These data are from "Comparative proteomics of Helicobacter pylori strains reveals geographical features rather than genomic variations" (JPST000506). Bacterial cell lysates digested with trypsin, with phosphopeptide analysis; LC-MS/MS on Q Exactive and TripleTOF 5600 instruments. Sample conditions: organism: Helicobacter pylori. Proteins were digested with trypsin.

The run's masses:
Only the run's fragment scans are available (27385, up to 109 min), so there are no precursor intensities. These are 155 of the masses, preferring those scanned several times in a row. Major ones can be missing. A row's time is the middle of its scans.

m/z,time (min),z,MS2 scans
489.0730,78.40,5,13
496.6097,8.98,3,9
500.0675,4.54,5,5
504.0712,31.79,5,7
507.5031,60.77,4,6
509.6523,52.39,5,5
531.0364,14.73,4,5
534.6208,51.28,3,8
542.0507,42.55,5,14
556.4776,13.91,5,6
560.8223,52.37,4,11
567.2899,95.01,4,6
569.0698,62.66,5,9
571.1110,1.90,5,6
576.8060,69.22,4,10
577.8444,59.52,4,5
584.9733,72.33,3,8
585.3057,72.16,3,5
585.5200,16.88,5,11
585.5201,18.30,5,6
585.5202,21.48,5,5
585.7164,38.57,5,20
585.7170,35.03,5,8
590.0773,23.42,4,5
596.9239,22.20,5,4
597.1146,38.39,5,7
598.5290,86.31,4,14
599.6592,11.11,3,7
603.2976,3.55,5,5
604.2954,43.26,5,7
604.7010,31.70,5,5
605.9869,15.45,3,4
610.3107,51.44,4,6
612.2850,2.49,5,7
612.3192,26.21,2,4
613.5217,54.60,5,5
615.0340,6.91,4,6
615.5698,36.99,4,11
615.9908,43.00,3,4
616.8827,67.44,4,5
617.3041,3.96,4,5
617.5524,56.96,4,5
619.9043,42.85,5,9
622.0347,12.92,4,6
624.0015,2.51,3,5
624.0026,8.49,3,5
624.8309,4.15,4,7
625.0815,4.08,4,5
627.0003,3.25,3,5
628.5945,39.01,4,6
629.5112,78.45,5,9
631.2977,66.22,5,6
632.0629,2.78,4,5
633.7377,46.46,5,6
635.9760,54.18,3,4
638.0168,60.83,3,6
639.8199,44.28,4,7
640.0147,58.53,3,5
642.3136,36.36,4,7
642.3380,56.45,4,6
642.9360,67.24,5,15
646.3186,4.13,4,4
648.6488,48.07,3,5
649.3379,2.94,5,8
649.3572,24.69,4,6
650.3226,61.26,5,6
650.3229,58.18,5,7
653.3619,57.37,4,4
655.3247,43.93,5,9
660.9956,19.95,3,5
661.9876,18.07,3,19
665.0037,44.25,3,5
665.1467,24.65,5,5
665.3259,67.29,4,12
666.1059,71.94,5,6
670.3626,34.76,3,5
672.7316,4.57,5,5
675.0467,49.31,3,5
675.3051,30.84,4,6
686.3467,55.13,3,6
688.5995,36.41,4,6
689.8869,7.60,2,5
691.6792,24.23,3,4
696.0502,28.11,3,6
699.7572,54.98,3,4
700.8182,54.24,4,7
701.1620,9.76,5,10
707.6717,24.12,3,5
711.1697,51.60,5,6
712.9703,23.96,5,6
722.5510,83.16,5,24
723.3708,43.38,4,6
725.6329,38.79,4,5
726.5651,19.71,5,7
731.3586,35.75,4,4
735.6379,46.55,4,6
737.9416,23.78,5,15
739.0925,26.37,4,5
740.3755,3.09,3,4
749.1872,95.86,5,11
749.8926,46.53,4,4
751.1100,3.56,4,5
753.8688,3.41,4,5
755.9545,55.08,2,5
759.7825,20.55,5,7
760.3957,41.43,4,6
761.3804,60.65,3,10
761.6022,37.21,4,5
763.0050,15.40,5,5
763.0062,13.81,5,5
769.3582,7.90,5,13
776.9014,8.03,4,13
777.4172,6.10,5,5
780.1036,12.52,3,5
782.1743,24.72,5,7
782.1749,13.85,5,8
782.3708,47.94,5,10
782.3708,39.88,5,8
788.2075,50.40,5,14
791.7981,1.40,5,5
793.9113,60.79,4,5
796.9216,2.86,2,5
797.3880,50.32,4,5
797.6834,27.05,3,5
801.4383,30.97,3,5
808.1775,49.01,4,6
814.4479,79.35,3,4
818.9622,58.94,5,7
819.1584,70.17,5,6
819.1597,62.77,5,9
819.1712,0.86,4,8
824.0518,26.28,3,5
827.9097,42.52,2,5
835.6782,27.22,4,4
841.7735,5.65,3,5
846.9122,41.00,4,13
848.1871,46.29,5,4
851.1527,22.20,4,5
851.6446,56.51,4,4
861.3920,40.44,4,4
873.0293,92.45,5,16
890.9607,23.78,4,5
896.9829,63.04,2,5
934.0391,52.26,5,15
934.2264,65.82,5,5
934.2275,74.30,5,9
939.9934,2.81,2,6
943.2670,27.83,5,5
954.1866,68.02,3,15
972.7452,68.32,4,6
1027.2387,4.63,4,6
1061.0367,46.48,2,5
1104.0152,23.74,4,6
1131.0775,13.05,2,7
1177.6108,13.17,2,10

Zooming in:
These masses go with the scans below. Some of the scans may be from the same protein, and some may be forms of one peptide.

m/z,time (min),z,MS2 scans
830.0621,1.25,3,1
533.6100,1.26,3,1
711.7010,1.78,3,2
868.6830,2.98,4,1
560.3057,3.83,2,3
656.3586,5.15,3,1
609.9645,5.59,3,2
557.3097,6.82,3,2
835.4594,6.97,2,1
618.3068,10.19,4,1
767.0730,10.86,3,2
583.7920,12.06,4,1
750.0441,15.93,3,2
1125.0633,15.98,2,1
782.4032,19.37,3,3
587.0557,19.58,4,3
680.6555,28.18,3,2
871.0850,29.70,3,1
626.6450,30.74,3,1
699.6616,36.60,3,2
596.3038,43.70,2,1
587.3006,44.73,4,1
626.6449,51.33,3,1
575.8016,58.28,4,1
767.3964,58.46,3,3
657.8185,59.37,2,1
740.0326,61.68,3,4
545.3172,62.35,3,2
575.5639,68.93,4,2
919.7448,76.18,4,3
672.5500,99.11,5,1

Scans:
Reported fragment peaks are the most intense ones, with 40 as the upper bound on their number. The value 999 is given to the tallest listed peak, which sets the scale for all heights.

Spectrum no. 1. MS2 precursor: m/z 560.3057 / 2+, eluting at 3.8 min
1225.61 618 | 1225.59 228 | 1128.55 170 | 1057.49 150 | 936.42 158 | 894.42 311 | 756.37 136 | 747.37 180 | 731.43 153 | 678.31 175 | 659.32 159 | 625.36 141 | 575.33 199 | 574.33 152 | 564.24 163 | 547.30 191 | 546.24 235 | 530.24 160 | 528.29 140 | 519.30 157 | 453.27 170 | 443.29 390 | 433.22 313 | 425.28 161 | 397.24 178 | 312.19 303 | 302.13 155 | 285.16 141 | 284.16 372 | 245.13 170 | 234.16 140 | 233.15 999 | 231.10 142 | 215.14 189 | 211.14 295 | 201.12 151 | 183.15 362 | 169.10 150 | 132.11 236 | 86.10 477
Assigned peaks:
ion	m/z
b2	201.12
y2-H2O	215.14
y2	233.15
b3-H2O	284.16
b4-H2O	397.24
y4-H2O	425.28
y4	443.29
b5-H2O	528.29
y5	574.33
b6-H2O	659.32
b7-H2O	756.37
Top hit: ISTLMMPITL
Certainty: 90%
From: Beta sliding clamp (HK440_04945, A0AAE7AR84)

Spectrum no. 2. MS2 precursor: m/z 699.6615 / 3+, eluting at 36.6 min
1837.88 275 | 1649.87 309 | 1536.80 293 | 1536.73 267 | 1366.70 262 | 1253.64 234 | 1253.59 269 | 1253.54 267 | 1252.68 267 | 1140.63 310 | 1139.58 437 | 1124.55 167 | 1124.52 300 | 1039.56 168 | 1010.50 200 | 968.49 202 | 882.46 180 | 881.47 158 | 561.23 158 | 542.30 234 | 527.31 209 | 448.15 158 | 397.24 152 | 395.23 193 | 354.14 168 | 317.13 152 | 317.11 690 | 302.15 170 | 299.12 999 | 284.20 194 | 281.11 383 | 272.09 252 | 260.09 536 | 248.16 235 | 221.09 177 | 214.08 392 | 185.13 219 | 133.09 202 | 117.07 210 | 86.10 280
Assigned peaks:
ion	m/z
y2	248.16
b2	260.09
int. LAV	284.20
int. GML	302.15
b3	317.11
y3	395.23
b4	448.15
y4	542.30
b5	561.23
y8	1010.50
y9	1124.55
y10	1253.59
y13	1536.80
y14	1649.87
y16	1837.88
Top hit: (cam)-SDGMLAVIENETHTFFTK
Certainty: 70%
From: Beta sliding clamp (HK440_04945, A0AAE7AR84), if the peptide is right

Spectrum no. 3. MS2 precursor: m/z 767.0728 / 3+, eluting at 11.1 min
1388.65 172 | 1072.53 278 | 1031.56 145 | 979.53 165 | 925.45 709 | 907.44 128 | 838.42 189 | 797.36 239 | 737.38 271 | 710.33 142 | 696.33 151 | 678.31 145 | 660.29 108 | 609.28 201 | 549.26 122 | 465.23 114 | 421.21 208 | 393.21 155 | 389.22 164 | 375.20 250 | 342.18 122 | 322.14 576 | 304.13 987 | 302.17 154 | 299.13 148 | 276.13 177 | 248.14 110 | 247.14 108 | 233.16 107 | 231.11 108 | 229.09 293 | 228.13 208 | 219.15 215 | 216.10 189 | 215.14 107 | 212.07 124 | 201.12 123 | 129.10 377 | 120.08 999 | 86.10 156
Assigned peaks:
ion	m/z
y1-H2O	129.10
b2-NH3	212.07
b2	229.09
b3	342.18
b8-NH3	838.42
y18²⁺	979.53
y10	1031.56
Top hit: NNIASLELHYLGAIENSSLLK
Certainty: 60%
From: Flagellum site-determining protein YlxH (ylxH, O25678), if the peptide is right

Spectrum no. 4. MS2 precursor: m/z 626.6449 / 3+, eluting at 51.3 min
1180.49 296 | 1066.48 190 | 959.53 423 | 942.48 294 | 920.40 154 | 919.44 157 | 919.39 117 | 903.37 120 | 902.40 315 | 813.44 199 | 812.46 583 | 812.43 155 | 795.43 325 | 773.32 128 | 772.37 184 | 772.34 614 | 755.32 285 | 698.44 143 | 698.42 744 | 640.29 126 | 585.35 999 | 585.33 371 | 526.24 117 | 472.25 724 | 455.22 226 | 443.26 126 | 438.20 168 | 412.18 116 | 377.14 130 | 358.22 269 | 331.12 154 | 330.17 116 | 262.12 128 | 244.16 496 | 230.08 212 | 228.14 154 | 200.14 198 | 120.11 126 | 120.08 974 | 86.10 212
Assigned peaks:
ion	m/z
y2	244.16
int. FN	262.12
int. N(deam)NT	331.12
int. NDF	377.14
b4-H2O	412.18
y4-NH3	455.22
y4	472.25
b5-NH3	526.24
y5	585.33
b6-NH3	640.29
y6	698.42
b7-NH3	755.32
b7	772.34
y7-NH3	795.43
y7	812.46
b8-NH3	902.40
y8	959.53
b9	1066.48
Top hit: VN(deam)NTLNDFFNLLNNPK
Certainty: 60%
Alternatives: VNN(deam)TLNDFFNLLNNPK 25%
These differ only in where the modification sits.
From: Chemotaxis protein (BB451_00780, A0AB73QR87)

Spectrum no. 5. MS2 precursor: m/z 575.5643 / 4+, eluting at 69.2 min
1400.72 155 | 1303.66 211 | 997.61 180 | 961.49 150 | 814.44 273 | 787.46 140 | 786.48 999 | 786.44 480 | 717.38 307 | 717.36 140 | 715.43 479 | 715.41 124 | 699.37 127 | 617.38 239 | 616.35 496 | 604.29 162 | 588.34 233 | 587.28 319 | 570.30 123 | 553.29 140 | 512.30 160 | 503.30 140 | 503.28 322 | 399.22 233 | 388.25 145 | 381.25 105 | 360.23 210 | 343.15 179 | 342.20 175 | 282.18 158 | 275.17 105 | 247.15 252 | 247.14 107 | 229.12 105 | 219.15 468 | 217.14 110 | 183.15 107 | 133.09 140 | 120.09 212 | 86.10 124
Assigned peaks:
ion	m/z
a2	219.15
int. LD	229.12
b2	247.15
y2	275.17
int. PIA	282.18
int. LLD	342.20
b3	360.23
int. AVID	399.22
y4	503.28
b5	588.34
y5	616.35
b6-H2O	699.37
y6	715.43
b6	717.38
a7	786.44
y7	786.48
b7	814.44
b8	961.49
b12	1303.66
b13	1400.72
Top hit: FVLLDEPFAGVDPIAVIDIQK
Certainty: 99%
From: ABC transporter (AA977_03325, A0A1A9HF88)

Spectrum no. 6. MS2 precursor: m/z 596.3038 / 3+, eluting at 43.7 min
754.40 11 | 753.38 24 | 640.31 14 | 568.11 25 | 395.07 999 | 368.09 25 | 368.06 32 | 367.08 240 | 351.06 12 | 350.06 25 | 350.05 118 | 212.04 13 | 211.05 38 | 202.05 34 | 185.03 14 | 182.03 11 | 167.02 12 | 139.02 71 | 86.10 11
Assigned peaks: nothing assigned
Top hit: none found

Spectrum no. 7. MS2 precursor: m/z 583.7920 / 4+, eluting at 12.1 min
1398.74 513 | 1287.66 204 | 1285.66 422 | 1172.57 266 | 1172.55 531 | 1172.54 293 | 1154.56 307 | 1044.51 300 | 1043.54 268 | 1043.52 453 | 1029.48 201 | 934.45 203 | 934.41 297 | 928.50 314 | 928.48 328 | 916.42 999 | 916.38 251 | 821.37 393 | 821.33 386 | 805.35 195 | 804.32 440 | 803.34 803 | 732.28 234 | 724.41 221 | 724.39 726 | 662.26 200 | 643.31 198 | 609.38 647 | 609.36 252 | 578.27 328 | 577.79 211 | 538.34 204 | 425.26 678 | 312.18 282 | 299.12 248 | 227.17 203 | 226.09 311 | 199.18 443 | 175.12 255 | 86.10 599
Assigned peaks:
ion	m/z
y1	175.12
int. IL-CO	199.18
int. IL	227.17
y2	312.18
y3	425.26
y4	538.34
y10-H2O²⁺	577.79
y10-NH3²⁺	578.27
y5	609.38
b6-NH3	662.26
y6	724.41
b8-H2O	803.34
b8-NH3	804.32
b8	821.37
b9-H2O	916.42
y8	928.50
b9	934.45
y9	1043.52
y10-H2O	1154.56
y10	1172.57
y11	1285.66
y12	1398.74
Top hit: ENPNHSAAILLEDGFDALLHR
Certainty: 99%
From: Uncharacterized protein HP_0190 (HP_0190, P56117)

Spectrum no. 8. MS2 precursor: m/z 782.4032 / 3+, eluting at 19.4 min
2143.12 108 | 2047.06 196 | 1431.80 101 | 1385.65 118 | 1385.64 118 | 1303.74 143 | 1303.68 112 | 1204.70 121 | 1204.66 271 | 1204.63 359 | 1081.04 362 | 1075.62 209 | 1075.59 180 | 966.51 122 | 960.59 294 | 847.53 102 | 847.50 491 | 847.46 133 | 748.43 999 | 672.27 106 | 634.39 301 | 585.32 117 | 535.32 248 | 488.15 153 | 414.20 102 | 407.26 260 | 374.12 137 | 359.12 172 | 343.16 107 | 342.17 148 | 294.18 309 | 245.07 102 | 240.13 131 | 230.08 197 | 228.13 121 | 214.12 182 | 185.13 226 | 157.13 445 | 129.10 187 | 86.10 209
Assigned peaks:
ion	m/z
a2	157.13
b2	185.13
int. VN	214.12
int. LN	228.13
int. ND	230.08
int. DE	245.07
y2	294.18
int. LND	343.16
int. NDE	359.12
int. DEE	374.12
y3	407.26
b4	414.20
y4	535.32
y5	634.39
b6	672.27
y6	748.43
y7	847.50
y8	960.59
y16²⁺	966.51
y9	1075.62
y18²⁺	1081.04
y10	1204.66
y11	1303.74
b12	1385.64
y12	1431.80
y17	2047.06
y18-H2O	2143.12
Top hit: ALNDEELEKVEDLVNVQIFK
Certainty: 99%
From: a variant or close relative of Alanine--tRNA ligase (alaS, Q9ZJY5)

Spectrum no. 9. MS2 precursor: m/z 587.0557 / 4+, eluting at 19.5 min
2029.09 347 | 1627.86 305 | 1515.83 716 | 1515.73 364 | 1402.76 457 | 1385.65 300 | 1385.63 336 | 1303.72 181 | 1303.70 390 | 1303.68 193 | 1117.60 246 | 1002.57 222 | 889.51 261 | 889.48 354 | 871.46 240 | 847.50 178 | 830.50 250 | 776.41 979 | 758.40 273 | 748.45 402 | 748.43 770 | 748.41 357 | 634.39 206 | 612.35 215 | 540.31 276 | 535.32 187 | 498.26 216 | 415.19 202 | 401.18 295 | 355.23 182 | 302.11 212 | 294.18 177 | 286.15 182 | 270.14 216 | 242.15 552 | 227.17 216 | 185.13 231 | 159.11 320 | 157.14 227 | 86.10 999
Same neutral mass as scan 8, at another charge and at about the same time. Recurring here: that scan's b2, b12, y2, y4, y5, y6, y7 and y11.
Assigned peaks:
ion	m/z
a2	157.14
b2	185.13
y2	294.18
y4	535.32
y5	634.39
y6	748.43
y7	847.50
y11	1303.72
b12	1385.65
Top hit: ALNDEELEKVEDLVNVQIFK
Certainty: 90%
From: a variant or close relative of Alanine--tRNA ligase (alaS, Q9ZJY5)

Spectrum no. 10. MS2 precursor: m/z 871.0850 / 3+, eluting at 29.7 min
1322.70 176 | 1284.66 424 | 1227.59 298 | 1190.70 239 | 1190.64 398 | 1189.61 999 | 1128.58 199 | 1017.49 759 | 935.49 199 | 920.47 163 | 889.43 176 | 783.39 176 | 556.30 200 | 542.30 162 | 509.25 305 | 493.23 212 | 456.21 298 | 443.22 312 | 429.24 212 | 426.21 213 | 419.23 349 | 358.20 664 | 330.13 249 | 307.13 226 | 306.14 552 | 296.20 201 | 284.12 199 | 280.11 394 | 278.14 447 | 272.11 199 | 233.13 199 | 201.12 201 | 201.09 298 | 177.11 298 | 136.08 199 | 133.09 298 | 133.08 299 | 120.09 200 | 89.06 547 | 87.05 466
Assigned peaks:
ion	m/z
Imm-Y	136.08
y7²⁺	426.21
y14²⁺	889.43
y21²⁺	1227.59
Top hit: RSSSINTSRIDHLYEDLHSDHK via the M+1 peak
Certainty: 30%
From: a variant or close relative of GDP-mannose 4,6-dehydratase (gmd, A0A7K1NZT1), if the peptide is right

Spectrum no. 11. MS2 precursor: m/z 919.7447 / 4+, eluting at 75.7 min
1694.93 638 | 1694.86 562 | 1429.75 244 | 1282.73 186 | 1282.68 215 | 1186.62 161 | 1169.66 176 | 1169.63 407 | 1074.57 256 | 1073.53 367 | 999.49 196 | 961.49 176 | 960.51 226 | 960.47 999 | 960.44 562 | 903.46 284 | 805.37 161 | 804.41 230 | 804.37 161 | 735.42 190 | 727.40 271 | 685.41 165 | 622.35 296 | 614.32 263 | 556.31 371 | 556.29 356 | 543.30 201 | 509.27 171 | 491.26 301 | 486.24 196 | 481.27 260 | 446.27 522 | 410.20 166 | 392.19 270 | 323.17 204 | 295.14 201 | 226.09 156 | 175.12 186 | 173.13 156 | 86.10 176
Assigned peaks:
ion	m/z
Imm-L/I	86.10
a2	173.13
y1	175.12
int. PPAG	323.17
int. PPAGS	410.20
y4	446.27
int. PSMVA	486.24
b9-H2O²⁺	491.26
int. PPAGSV	509.27
y5-H2O	543.30
b5	556.31
y8	903.46
y9	960.47
b11	1169.63
y11	1186.62
b12	1282.73
y14	1429.75
y17	1694.93
Top hit: SIQNLKPSMVALITGLSEVPPAGSVLIGVENDSIAR
Certainty: 90%
From: Translation initiation factor IF-2 (infB, P55972)

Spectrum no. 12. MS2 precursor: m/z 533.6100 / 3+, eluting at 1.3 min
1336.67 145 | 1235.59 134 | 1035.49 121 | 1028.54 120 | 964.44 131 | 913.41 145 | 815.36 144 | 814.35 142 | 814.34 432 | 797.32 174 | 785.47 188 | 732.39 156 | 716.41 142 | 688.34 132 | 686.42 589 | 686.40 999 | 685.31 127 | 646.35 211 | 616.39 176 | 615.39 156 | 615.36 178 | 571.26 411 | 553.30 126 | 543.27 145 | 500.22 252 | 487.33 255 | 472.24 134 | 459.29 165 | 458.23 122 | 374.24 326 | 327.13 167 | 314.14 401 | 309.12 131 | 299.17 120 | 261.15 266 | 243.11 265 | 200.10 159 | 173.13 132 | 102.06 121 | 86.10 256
Assigned peaks:
ion	m/z
int. AQ	200.10
b2	243.11
y3	261.15
b3	314.14
y4	374.24
y5	487.33
b4	500.22
a5	543.27
b5	571.26
y6	615.39
b6	685.31
y7	686.42
y8	785.47
b7-NH3	797.32
b7	814.35
b8	913.41
Top hit: (cam)-ANAWANEVAQILGGK
Certainty: 75%
From: Alanine--tRNA ligase (alaS, Q9ZJY5), if the peptide is right

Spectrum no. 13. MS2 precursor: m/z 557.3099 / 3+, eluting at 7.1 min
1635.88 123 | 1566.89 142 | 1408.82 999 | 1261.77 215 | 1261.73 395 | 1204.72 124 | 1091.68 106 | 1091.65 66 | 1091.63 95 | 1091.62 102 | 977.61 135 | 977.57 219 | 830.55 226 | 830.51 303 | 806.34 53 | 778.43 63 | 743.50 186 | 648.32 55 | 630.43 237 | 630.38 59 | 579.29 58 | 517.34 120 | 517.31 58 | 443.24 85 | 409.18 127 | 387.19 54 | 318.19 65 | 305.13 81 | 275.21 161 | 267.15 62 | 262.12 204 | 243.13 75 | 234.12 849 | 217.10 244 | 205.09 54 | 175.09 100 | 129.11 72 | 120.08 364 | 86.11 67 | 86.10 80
Assigned peaks:
ion	m/z
Imm-L/I	86.10
Imm-F	120.08
int. FG	205.09
a2	234.12
int. LE	243.13
b2	262.12
y2	275.21
b3	409.18
y4	517.34
b5	579.29
y5	630.43
y6	743.50
y7	830.55
y8	977.61
y9	1091.65
y10	1204.72
y11	1261.73
y12	1408.82
Top hit: NFFGLNFSLLEIKK
Certainty: 99%
From: Alanine--tRNA ligase (alaS, Q9ZJY5)

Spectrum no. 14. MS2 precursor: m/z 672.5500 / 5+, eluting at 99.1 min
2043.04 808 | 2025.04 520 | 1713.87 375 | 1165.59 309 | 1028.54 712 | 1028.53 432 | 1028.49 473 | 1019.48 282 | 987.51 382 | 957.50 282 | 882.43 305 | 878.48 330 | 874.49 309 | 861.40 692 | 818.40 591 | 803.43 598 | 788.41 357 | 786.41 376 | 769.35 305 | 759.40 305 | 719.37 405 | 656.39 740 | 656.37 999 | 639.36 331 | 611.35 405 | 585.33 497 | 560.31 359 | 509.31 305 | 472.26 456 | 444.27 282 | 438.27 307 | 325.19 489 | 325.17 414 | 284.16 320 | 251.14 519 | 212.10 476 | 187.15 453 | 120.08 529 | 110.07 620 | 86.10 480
Assigned peaks:
ion	m/z
Imm-F	120.08
int. PN	212.10
int. PNLL	438.27
b4	472.26
y4	560.31
b5	585.33
b6-NH3	639.36
b6	656.37
y18³⁺	719.37
b7-NH3	786.41
b7	803.43
y6	818.40
b8	874.49
y16²⁺	957.50
y8	1028.54
y9	1165.59
y14	1713.87
y17-H2O	2025.04
y17	2043.04
Top hit: FPNLLAFANNTIESINAHLLHPIEEYHLK
Certainty: 90%
From: Purine-nucleoside phosphorylase (HGK51_01895, A0ABD7CBY2)

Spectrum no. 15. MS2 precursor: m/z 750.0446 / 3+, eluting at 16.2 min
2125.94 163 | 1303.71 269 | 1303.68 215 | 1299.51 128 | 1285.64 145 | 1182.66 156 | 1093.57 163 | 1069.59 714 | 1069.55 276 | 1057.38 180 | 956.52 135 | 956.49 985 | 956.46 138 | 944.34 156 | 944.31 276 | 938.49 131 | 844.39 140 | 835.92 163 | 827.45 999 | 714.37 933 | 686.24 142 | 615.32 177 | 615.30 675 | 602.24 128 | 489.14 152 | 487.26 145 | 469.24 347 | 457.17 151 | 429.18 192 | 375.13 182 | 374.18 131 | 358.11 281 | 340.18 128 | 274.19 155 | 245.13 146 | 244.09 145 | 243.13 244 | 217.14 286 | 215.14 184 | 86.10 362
Assigned peaks:
ion	m/z
a2	217.14
b2	245.13
b3	374.18
b4	487.26
b7	844.39
y9	1093.57
y11	1303.71
Top hit: MLEIDNQTPLESDFLLLEK
Certainty: 60%
Alternatives: MLEIDNQTPLELDFLLSEK 30%
Different peptides fit this precursor.
From: Endoribonuclease YbeY (ybeY, O25775), if the peptide is right

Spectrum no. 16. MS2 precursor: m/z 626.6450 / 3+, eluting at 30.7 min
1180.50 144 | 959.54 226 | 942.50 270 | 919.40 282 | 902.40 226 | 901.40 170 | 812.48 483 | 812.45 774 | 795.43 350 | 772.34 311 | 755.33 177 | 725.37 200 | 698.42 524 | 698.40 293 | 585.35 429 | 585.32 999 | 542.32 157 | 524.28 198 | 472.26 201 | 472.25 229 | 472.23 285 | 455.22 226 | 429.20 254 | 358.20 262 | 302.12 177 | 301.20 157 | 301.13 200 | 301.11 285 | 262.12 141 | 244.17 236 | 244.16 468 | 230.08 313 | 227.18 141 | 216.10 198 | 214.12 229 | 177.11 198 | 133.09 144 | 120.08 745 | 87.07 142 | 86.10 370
Assigned peaks:
ion	m/z
Imm-F	120.08
y2	244.16
y3	358.20
b4	429.20
y4-NH3	455.22
y4	472.25
b5-H2O	524.28
y5	585.32
y6	698.42
y12²⁺	725.37
b7-NH3	755.33
b7	772.34
y7-NH3	795.43
y7	812.45
b8-H2O	901.40
b8-NH3	902.40
b8	919.40
y8-NH3	942.50
y8	959.54
b10	1180.50
Top hit: VNNTLN(deam)DFFNLLNNPK
Certainty: 85%
Alternatives: VN(deam)NTLNDFFNLLNNPK 5%
These differ only in where the modification sits.
From: Chemotaxis protein (BB451_00780, A0AB73QR87)

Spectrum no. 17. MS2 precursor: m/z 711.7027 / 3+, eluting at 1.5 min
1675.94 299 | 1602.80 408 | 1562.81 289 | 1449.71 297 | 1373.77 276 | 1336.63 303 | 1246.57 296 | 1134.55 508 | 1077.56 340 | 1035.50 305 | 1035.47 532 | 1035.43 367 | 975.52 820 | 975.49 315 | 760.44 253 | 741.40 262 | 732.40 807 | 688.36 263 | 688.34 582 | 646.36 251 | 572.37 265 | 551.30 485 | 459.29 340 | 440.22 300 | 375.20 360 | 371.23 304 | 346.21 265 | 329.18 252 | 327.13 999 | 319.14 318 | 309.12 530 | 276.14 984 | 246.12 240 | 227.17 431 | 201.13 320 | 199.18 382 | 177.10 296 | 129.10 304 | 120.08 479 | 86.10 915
Assigned peaks:
ion	m/z
b3-H2O	327.13
int. SQI	329.18
b4-H2O	440.22
y5	688.34
y8	1035.50
y9	1134.55
y11	1336.63
y12	1449.71
y13	1562.81
y14	1675.94
Top hit: ESQIILLTTVAFEHQFEK
Certainty: 90%
From: a variant or close relative of Flagellar motor switch protein FliN (fliY, A0AAE7TS21)
Further peaks fit a co-eluting peptide: FQVISALPSLTGSVC(cam)LLQAK (3+, m/z 711.39): y3 346.21, b3 375.20, y4 459.29, y5 572.37, y6 732.40, y9 975.52

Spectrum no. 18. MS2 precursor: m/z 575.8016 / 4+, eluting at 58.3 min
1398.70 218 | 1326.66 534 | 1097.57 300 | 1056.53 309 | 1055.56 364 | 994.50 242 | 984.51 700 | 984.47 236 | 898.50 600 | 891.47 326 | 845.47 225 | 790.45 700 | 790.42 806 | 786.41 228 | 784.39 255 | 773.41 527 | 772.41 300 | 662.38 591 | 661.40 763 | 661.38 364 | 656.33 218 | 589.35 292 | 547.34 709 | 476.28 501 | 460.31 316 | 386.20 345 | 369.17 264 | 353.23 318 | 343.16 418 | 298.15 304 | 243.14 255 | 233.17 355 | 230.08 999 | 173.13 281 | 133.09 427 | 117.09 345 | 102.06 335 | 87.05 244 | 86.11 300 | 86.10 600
Assigned peaks:
ion	m/z
b2	230.08
b3	343.16
int. NIAS	386.20
y4	460.31
y5	547.34
y6	661.40
y7-H2O	772.41
y7-NH3	773.41
y7	790.42
y16-H2O²⁺	891.47
b12	1326.66
Top hit: N(deam)NIASLELHYLGAIENSSLLK
Certainty: 55%
Alternatives: NN(deam)IASLELHYLGAIENSSLLK 35%
These differ only in where the modification sits.
From: Flagellum site-determining protein YlxH (ylxH, O25678)

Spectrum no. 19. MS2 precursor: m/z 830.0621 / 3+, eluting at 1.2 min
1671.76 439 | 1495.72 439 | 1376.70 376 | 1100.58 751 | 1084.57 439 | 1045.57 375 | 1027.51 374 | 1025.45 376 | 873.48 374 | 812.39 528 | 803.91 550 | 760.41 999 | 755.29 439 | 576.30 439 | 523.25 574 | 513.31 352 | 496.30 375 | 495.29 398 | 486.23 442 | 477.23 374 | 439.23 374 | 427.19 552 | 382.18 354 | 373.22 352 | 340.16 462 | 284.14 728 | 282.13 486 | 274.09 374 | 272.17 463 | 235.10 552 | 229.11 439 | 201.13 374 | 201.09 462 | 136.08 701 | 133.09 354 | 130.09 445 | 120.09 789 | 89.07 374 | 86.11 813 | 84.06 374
Assigned peaks: nothing assigned
Top hit: unknown

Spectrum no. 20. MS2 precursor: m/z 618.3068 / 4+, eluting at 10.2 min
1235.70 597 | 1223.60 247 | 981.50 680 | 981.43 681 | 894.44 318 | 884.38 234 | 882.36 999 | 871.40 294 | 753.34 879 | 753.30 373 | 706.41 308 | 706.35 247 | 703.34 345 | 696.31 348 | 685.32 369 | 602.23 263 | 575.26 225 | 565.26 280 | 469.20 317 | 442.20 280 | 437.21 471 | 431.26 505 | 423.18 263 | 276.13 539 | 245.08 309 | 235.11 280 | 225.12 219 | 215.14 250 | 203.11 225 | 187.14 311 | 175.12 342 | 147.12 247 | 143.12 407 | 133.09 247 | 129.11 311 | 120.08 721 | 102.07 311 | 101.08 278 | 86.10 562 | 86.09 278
Assigned peaks:
ion	m/z
Imm-L/I	86.09
Imm-F	120.08
y1	147.12
b2	215.14
y4	431.26
b7-H2O	685.32
b7	703.34
y6	706.41
y8	894.44
y9	981.50
y11	1223.60
Top hit: TIQSGDTVGIFQIESGMFQGLNK
Certainty: 90%
From: DNA polymerase III subunit alpha (dnaE, Q9ZJF9)

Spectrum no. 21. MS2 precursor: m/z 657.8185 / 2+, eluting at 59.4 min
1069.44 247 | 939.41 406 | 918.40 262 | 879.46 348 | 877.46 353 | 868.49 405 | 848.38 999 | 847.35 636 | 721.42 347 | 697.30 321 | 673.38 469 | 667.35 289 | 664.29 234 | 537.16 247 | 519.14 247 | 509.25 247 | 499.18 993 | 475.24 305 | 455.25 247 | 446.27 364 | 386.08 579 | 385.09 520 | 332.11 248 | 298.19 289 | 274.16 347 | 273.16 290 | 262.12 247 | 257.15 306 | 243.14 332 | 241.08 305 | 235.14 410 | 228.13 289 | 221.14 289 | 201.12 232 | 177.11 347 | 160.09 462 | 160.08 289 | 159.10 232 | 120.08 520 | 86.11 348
Assigned peaks: nothing assigned
Top hit: none found

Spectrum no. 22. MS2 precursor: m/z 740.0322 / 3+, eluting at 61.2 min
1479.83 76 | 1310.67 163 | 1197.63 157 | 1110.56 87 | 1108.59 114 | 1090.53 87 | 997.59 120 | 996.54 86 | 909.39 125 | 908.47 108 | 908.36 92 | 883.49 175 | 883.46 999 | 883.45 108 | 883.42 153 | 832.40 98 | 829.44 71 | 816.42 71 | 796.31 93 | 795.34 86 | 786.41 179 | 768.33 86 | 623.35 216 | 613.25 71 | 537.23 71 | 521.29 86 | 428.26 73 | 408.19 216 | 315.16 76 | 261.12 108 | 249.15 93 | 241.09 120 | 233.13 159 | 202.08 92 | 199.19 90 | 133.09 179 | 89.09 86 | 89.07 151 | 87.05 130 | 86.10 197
Assigned peaks:
ion	m/z
int. PYF	408.19
int. EPYF	537.23
y5	623.35
y6	786.41
y7	883.46
y8	996.54
y10	1197.63
Top hit: EEEPYFLISNLPYYIATR
Certainty: 90%
From: Ribosomal RNA small subunit methyltransferase A (rsmA, A0AAD1DBN7)

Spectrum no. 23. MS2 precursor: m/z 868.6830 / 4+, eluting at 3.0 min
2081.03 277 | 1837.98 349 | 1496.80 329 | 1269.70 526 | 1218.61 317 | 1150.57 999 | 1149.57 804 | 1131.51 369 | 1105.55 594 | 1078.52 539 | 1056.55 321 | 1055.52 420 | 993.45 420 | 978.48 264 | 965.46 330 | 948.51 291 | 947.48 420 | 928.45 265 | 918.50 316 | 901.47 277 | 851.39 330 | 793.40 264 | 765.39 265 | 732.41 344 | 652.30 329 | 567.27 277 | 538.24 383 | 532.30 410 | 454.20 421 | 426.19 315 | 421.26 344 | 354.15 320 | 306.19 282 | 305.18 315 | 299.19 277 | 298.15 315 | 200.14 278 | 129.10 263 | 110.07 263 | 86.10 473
Assigned peaks:
ion	m/z
Imm-H	110.07
a2	129.10
y3	305.18
y5	532.30
y7	732.41
b8	851.39
b29³⁺	1056.55
b10	1078.52
y20²⁺	1105.55
b11	1149.57
b11+i	1150.57
y12	1269.70
y14	1496.80
Top hit: GVENIHNSINALQQDVQDNLTIADHSLQVSAK
Certainty: 90%
From: Chemotaxis protein (BB451_00780, A0AB73QR87) (or a close relative)

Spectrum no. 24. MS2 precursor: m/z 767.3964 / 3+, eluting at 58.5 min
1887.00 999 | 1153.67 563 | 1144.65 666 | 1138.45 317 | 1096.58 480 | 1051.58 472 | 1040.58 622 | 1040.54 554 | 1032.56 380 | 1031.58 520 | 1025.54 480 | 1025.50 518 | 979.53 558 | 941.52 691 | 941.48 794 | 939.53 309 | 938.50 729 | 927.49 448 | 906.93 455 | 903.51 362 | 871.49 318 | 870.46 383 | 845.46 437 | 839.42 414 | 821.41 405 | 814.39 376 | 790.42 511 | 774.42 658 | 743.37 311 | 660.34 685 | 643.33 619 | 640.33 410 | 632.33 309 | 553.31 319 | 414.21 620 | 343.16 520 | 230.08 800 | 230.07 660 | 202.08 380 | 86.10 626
Assigned peaks:
ion	m/z
a2	202.08
b2	230.08
b3	343.16
int. LHY	414.21
b7	743.37
y7	790.42
b8-NH3	839.42
y8	903.51
y18²⁺	979.53
y10	1031.58
y11	1144.65
y17	1887.00
Top hit: N(deam)NIASLELHYLGAIENSSLLK
Certainty: 45%
Alternatives: NN(deam)IASLELHYLGAIENSSLLK 40%
These differ only in where the modification sits.
From: Flagellum site-determining protein YlxH (ylxH, O25678)

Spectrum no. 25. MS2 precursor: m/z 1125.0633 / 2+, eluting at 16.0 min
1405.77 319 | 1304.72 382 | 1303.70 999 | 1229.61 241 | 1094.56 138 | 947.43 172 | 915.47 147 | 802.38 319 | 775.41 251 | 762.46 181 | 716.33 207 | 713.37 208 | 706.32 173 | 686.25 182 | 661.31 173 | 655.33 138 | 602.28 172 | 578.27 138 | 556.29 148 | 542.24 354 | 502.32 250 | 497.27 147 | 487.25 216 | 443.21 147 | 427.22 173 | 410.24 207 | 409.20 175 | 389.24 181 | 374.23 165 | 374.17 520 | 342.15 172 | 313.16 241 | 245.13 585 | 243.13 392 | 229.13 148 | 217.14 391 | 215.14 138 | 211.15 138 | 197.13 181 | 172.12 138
Assigned peaks:
ion	m/z
a2	217.14
b2	245.13
b3	374.17
y3	389.24
b4	487.25
y4	502.32
int. PLESD	542.24
b5	602.28
b6	716.33
y6	762.46
y11	1303.70
Top hit: MLEIDNQTPLESDFLLLEK via the M+1 peak
Certainty: 90%
From: Endoribonuclease YbeY (ybeY, O25775)

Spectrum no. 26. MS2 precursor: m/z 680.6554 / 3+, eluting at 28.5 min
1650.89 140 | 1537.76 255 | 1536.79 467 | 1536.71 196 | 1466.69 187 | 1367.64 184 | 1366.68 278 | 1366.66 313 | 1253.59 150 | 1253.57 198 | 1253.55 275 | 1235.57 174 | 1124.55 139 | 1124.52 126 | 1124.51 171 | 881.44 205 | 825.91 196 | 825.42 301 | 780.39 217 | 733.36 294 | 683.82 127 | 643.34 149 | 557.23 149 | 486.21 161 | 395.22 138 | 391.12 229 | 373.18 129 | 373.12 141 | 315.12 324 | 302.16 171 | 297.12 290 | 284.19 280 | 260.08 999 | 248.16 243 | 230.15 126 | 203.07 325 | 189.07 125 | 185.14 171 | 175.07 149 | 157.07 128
Assigned peaks:
ion	m/z
a2	175.07
b2	203.07
y2-H2O	230.15
y2	248.16
b3	260.08
int. LAV	284.19
b4-H2O	373.12
b4	391.12
b5-H2O	486.21
b6-H2O	557.23
y5	643.34
y12²⁺	733.36
y6	780.39
y14²⁺	825.42
y7	881.44
y9	1124.55
y10-H2O	1235.57
y10	1253.57
y11	1366.66
y13	1536.79
Top hit: SDGMLAVIENETHTFFTK
Certainty: 99%
From: Beta sliding clamp (HK440_04945, A0AAE7AR84)

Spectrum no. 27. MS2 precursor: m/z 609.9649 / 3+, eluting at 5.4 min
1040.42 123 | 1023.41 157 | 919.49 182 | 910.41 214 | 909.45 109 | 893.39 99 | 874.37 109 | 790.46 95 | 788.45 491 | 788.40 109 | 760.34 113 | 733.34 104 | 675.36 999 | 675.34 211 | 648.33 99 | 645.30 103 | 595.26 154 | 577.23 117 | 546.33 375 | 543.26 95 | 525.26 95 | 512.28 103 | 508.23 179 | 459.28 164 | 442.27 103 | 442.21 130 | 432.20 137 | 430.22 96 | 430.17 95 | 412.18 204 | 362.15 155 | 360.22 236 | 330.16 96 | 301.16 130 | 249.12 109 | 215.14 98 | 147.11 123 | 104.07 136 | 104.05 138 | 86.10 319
Assigned peaks:
ion	m/z
Imm-M	104.05
y1	147.11
y3	360.22
b3-H2O	362.15
y4-NH3	442.27
b4	508.23
y5	546.33
b5-H2O	577.23
b5	595.26
y6	675.36
y7	788.45
y8	919.49
Top hit: FTMQSISNMLESVNVK
Certainty: 99%
From: Flagellar P-ring protein (flgI, O25028)

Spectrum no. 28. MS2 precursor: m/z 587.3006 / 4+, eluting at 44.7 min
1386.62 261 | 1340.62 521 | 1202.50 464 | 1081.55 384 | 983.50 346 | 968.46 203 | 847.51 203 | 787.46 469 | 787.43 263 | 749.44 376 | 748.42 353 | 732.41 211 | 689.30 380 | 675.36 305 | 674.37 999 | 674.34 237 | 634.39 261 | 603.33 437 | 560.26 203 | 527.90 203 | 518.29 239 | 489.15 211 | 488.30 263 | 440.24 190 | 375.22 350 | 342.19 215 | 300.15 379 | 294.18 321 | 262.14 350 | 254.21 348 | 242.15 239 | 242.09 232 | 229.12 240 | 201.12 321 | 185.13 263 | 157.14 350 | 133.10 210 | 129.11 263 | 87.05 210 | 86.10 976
Compared with scan 9, the neutral mass is about 0.98 Da heavier. Recurring here: scan 9's b2, y2, y5 and y7. Shifted by that mass: that scan's b12 to 1386.62.
Assigned peaks:
ion	m/z
a2	157.14
b2	185.13
y2	294.18
b3	300.15
int. N(deam)DEE	489.15
y4-NH3	518.29
y5	634.39
y7	847.51
y18²⁺	1081.55
b12	1386.62
Top hit: ALN(deam)DEELEKVEDLVNVQIFK
Certainty: 55%
From: a variant or close relative of Alanine--tRNA ligase (alaS, Q9ZJY5), if the peptide is right

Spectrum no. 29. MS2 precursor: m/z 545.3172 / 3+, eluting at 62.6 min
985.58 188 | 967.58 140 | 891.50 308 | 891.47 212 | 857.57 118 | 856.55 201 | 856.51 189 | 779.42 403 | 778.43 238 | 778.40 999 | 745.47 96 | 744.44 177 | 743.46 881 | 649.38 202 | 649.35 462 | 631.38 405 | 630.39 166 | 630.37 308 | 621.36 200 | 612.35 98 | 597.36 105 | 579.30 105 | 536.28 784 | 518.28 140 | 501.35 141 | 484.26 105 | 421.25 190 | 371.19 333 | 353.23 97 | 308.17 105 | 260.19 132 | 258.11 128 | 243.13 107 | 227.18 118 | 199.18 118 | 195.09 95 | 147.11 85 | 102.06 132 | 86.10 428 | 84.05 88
Assigned peaks: nothing assigned
Top hit: no peptide assigned

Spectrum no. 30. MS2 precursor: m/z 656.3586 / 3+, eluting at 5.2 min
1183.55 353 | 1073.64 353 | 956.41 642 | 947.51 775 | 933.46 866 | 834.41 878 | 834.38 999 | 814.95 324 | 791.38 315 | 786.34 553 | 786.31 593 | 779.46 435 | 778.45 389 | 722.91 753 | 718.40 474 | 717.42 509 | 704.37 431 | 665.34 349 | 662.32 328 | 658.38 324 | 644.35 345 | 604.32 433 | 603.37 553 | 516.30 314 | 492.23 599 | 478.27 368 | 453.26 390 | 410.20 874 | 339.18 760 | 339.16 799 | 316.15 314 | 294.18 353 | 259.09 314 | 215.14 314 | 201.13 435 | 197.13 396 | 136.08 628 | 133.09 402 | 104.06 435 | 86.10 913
Assigned peaks:
ion	m/z
y3²⁺	197.13
y2	294.18
b3	339.16
b4	410.20
y5	603.37
y11²⁺	658.38
y12²⁺	722.91
y13²⁺	779.46
y9	1073.64
Top hit: (pyro)-QLNALEELDINKPLVFK
Certainty: 99%
From: DNA polymerase III subunit alpha (dnaE, Q9ZJF9)

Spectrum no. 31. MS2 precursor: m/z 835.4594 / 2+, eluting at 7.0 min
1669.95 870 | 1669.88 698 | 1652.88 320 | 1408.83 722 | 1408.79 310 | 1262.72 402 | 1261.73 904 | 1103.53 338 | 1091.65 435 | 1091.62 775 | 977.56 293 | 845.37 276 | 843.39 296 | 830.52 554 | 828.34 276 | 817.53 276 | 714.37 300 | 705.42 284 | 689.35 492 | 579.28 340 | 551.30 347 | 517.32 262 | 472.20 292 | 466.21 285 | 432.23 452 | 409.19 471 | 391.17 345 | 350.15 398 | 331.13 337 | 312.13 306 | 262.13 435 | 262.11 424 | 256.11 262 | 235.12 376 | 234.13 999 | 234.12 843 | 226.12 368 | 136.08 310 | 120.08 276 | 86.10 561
Same neutral mass as scan 13, in a different charge state and at about the same time. The peaks in common include scan 13's b3, b5, y9, y11 and y12.
Assigned peaks:
ion	m/z
Imm-F	120.08
a2	234.13
b3	409.19
b4	466.21
a5	551.30
b5	579.28
y7	830.52
y9	1091.65
y11	1261.73
y12	1408.83
Top hit: NFFGLNFSLLEIKK
Certainty: 90%
From: Alanine--tRNA ligase (alaS, Q9ZJY5)

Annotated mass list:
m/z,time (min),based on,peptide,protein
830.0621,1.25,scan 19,not assigned,-
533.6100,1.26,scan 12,(cam)-ANAWANEVAQILGGK (uncertain),"alaS, if the peptide is right"
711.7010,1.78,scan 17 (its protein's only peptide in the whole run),ESQIILLTTVAFEHQFEK,a variant or close relative of fliY (rests on one peptide)
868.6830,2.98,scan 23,GVENIHNSINALQQDVQDNLTIADHSLQVSAK,Chemotaxis protein (A0AB73QR87) (or a close relative)
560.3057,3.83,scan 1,ISTLMMPITL,Beta sliding clamp (A0AAE7AR84)
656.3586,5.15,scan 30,(pyro)-QLNALEELDINKPLVFK,dnaE
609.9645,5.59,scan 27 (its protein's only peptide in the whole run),FTMQSISNMLESVNVK,flgI (rests on one peptide)
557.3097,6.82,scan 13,NFFGLNFSLLEIKK,alaS
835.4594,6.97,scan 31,NFFGLNFSLLEIKK,alaS
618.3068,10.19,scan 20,TIQSGDTVGIFQIESGMFQGLNK,dnaE
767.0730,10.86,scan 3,NNIASLELHYLGAIENSSLLK (uncertain),"ylxH, if the peptide is right"
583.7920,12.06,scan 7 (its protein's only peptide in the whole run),ENPNHSAAILLEDGFDALLHR,HP_0190 (rests on one peptide)
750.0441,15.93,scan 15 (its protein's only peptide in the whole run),MLEIDNQTPLESDFLLLEK (uncertain),"ybeY, if the peptide is right (rests on one peptide)"
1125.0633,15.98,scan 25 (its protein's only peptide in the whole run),MLEIDNQTPLESDFLLLEK via the M+1 peak,ybeY (rests on one peptide)
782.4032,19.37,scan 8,ALNDEELEKVEDLVNVQIFK,a variant or close relative of alaS
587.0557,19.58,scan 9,ALNDEELEKVEDLVNVQIFK,a variant or close relative of alaS
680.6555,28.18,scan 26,SDGMLAVIENETHTFFTK,Beta sliding clamp (A0AAE7AR84)
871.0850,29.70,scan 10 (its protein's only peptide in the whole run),RSSSINTSRIDHLYEDLHSDHK via the M+1 peak (only a guess),"a variant or close relative of gmd, if the peptide is right (rests on one peptide)"
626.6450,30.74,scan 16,VNNTLN(deam)DFFNLLNNPK (site uncertain),Chemotaxis protein (A0AB73QR87)
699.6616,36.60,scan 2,(cam)-SDGMLAVIENETHTFFTK (uncertain),"Beta sliding clamp (A0AAE7AR84), if the peptide is right"
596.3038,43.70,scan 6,not assigned,-
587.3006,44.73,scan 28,ALN(deam)DEELEKVEDLVNVQIFK (uncertain),"a variant or close relative of alaS, if the peptide is right"
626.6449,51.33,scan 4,VN(deam)NTLNDFFNLLNNPK (site uncertain),Chemotaxis protein (A0AB73QR87)
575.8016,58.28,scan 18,N(deam)NIASLELHYLGAIENSSLLK (site uncertain),ylxH
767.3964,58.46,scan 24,N(deam)NIASLELHYLGAIENSSLLK (site uncertain),ylxH
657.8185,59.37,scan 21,not assigned,-
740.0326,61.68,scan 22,EEEPYFLISNLPYYIATR,rsmA
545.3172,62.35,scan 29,not assigned,-
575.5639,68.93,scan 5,FVLLDEPFAGVDPIAVIDIQK,ABC transporter (A0A1A9HF88)
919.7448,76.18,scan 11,SIQNLKPSMVALITGLSEVPPAGSVLIGVENDSIAR,infB
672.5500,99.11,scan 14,FPNLLAFANNTIESINAHLLHPIEEYHLK,Purine-nucleoside phosphorylase (A0ABD7CBY2)

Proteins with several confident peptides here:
- Scans 1 and 26: 2 peptides of Beta sliding clamp (HK440_04945, A0AAE7AR84). These scans cover residues 219-236 and 365-374 of its 374 residues. Scan 2 may belong here too.
- Scans 4, 16 and 23: 2 peptides of Chemotaxis protein (BB451_00780, A0AB73QR87). These scans cover residues 332-347 and 625-656 of its 673 residues. 1 of the peptides could also come from a close relative.
- Scans 8, 9, 13 and 31: 2 peptides of Alanine--tRNA ligase (alaS, Q9ZJY5) or of its close relatives. Scans 12 and 28 may belong here too.
- Scans 20 and 30: 2 peptides of DNA polymerase III subunit alpha (dnaE, Q9ZJF9). These scans cover residues 630-652 and 1071-1087 of its 1211 residues.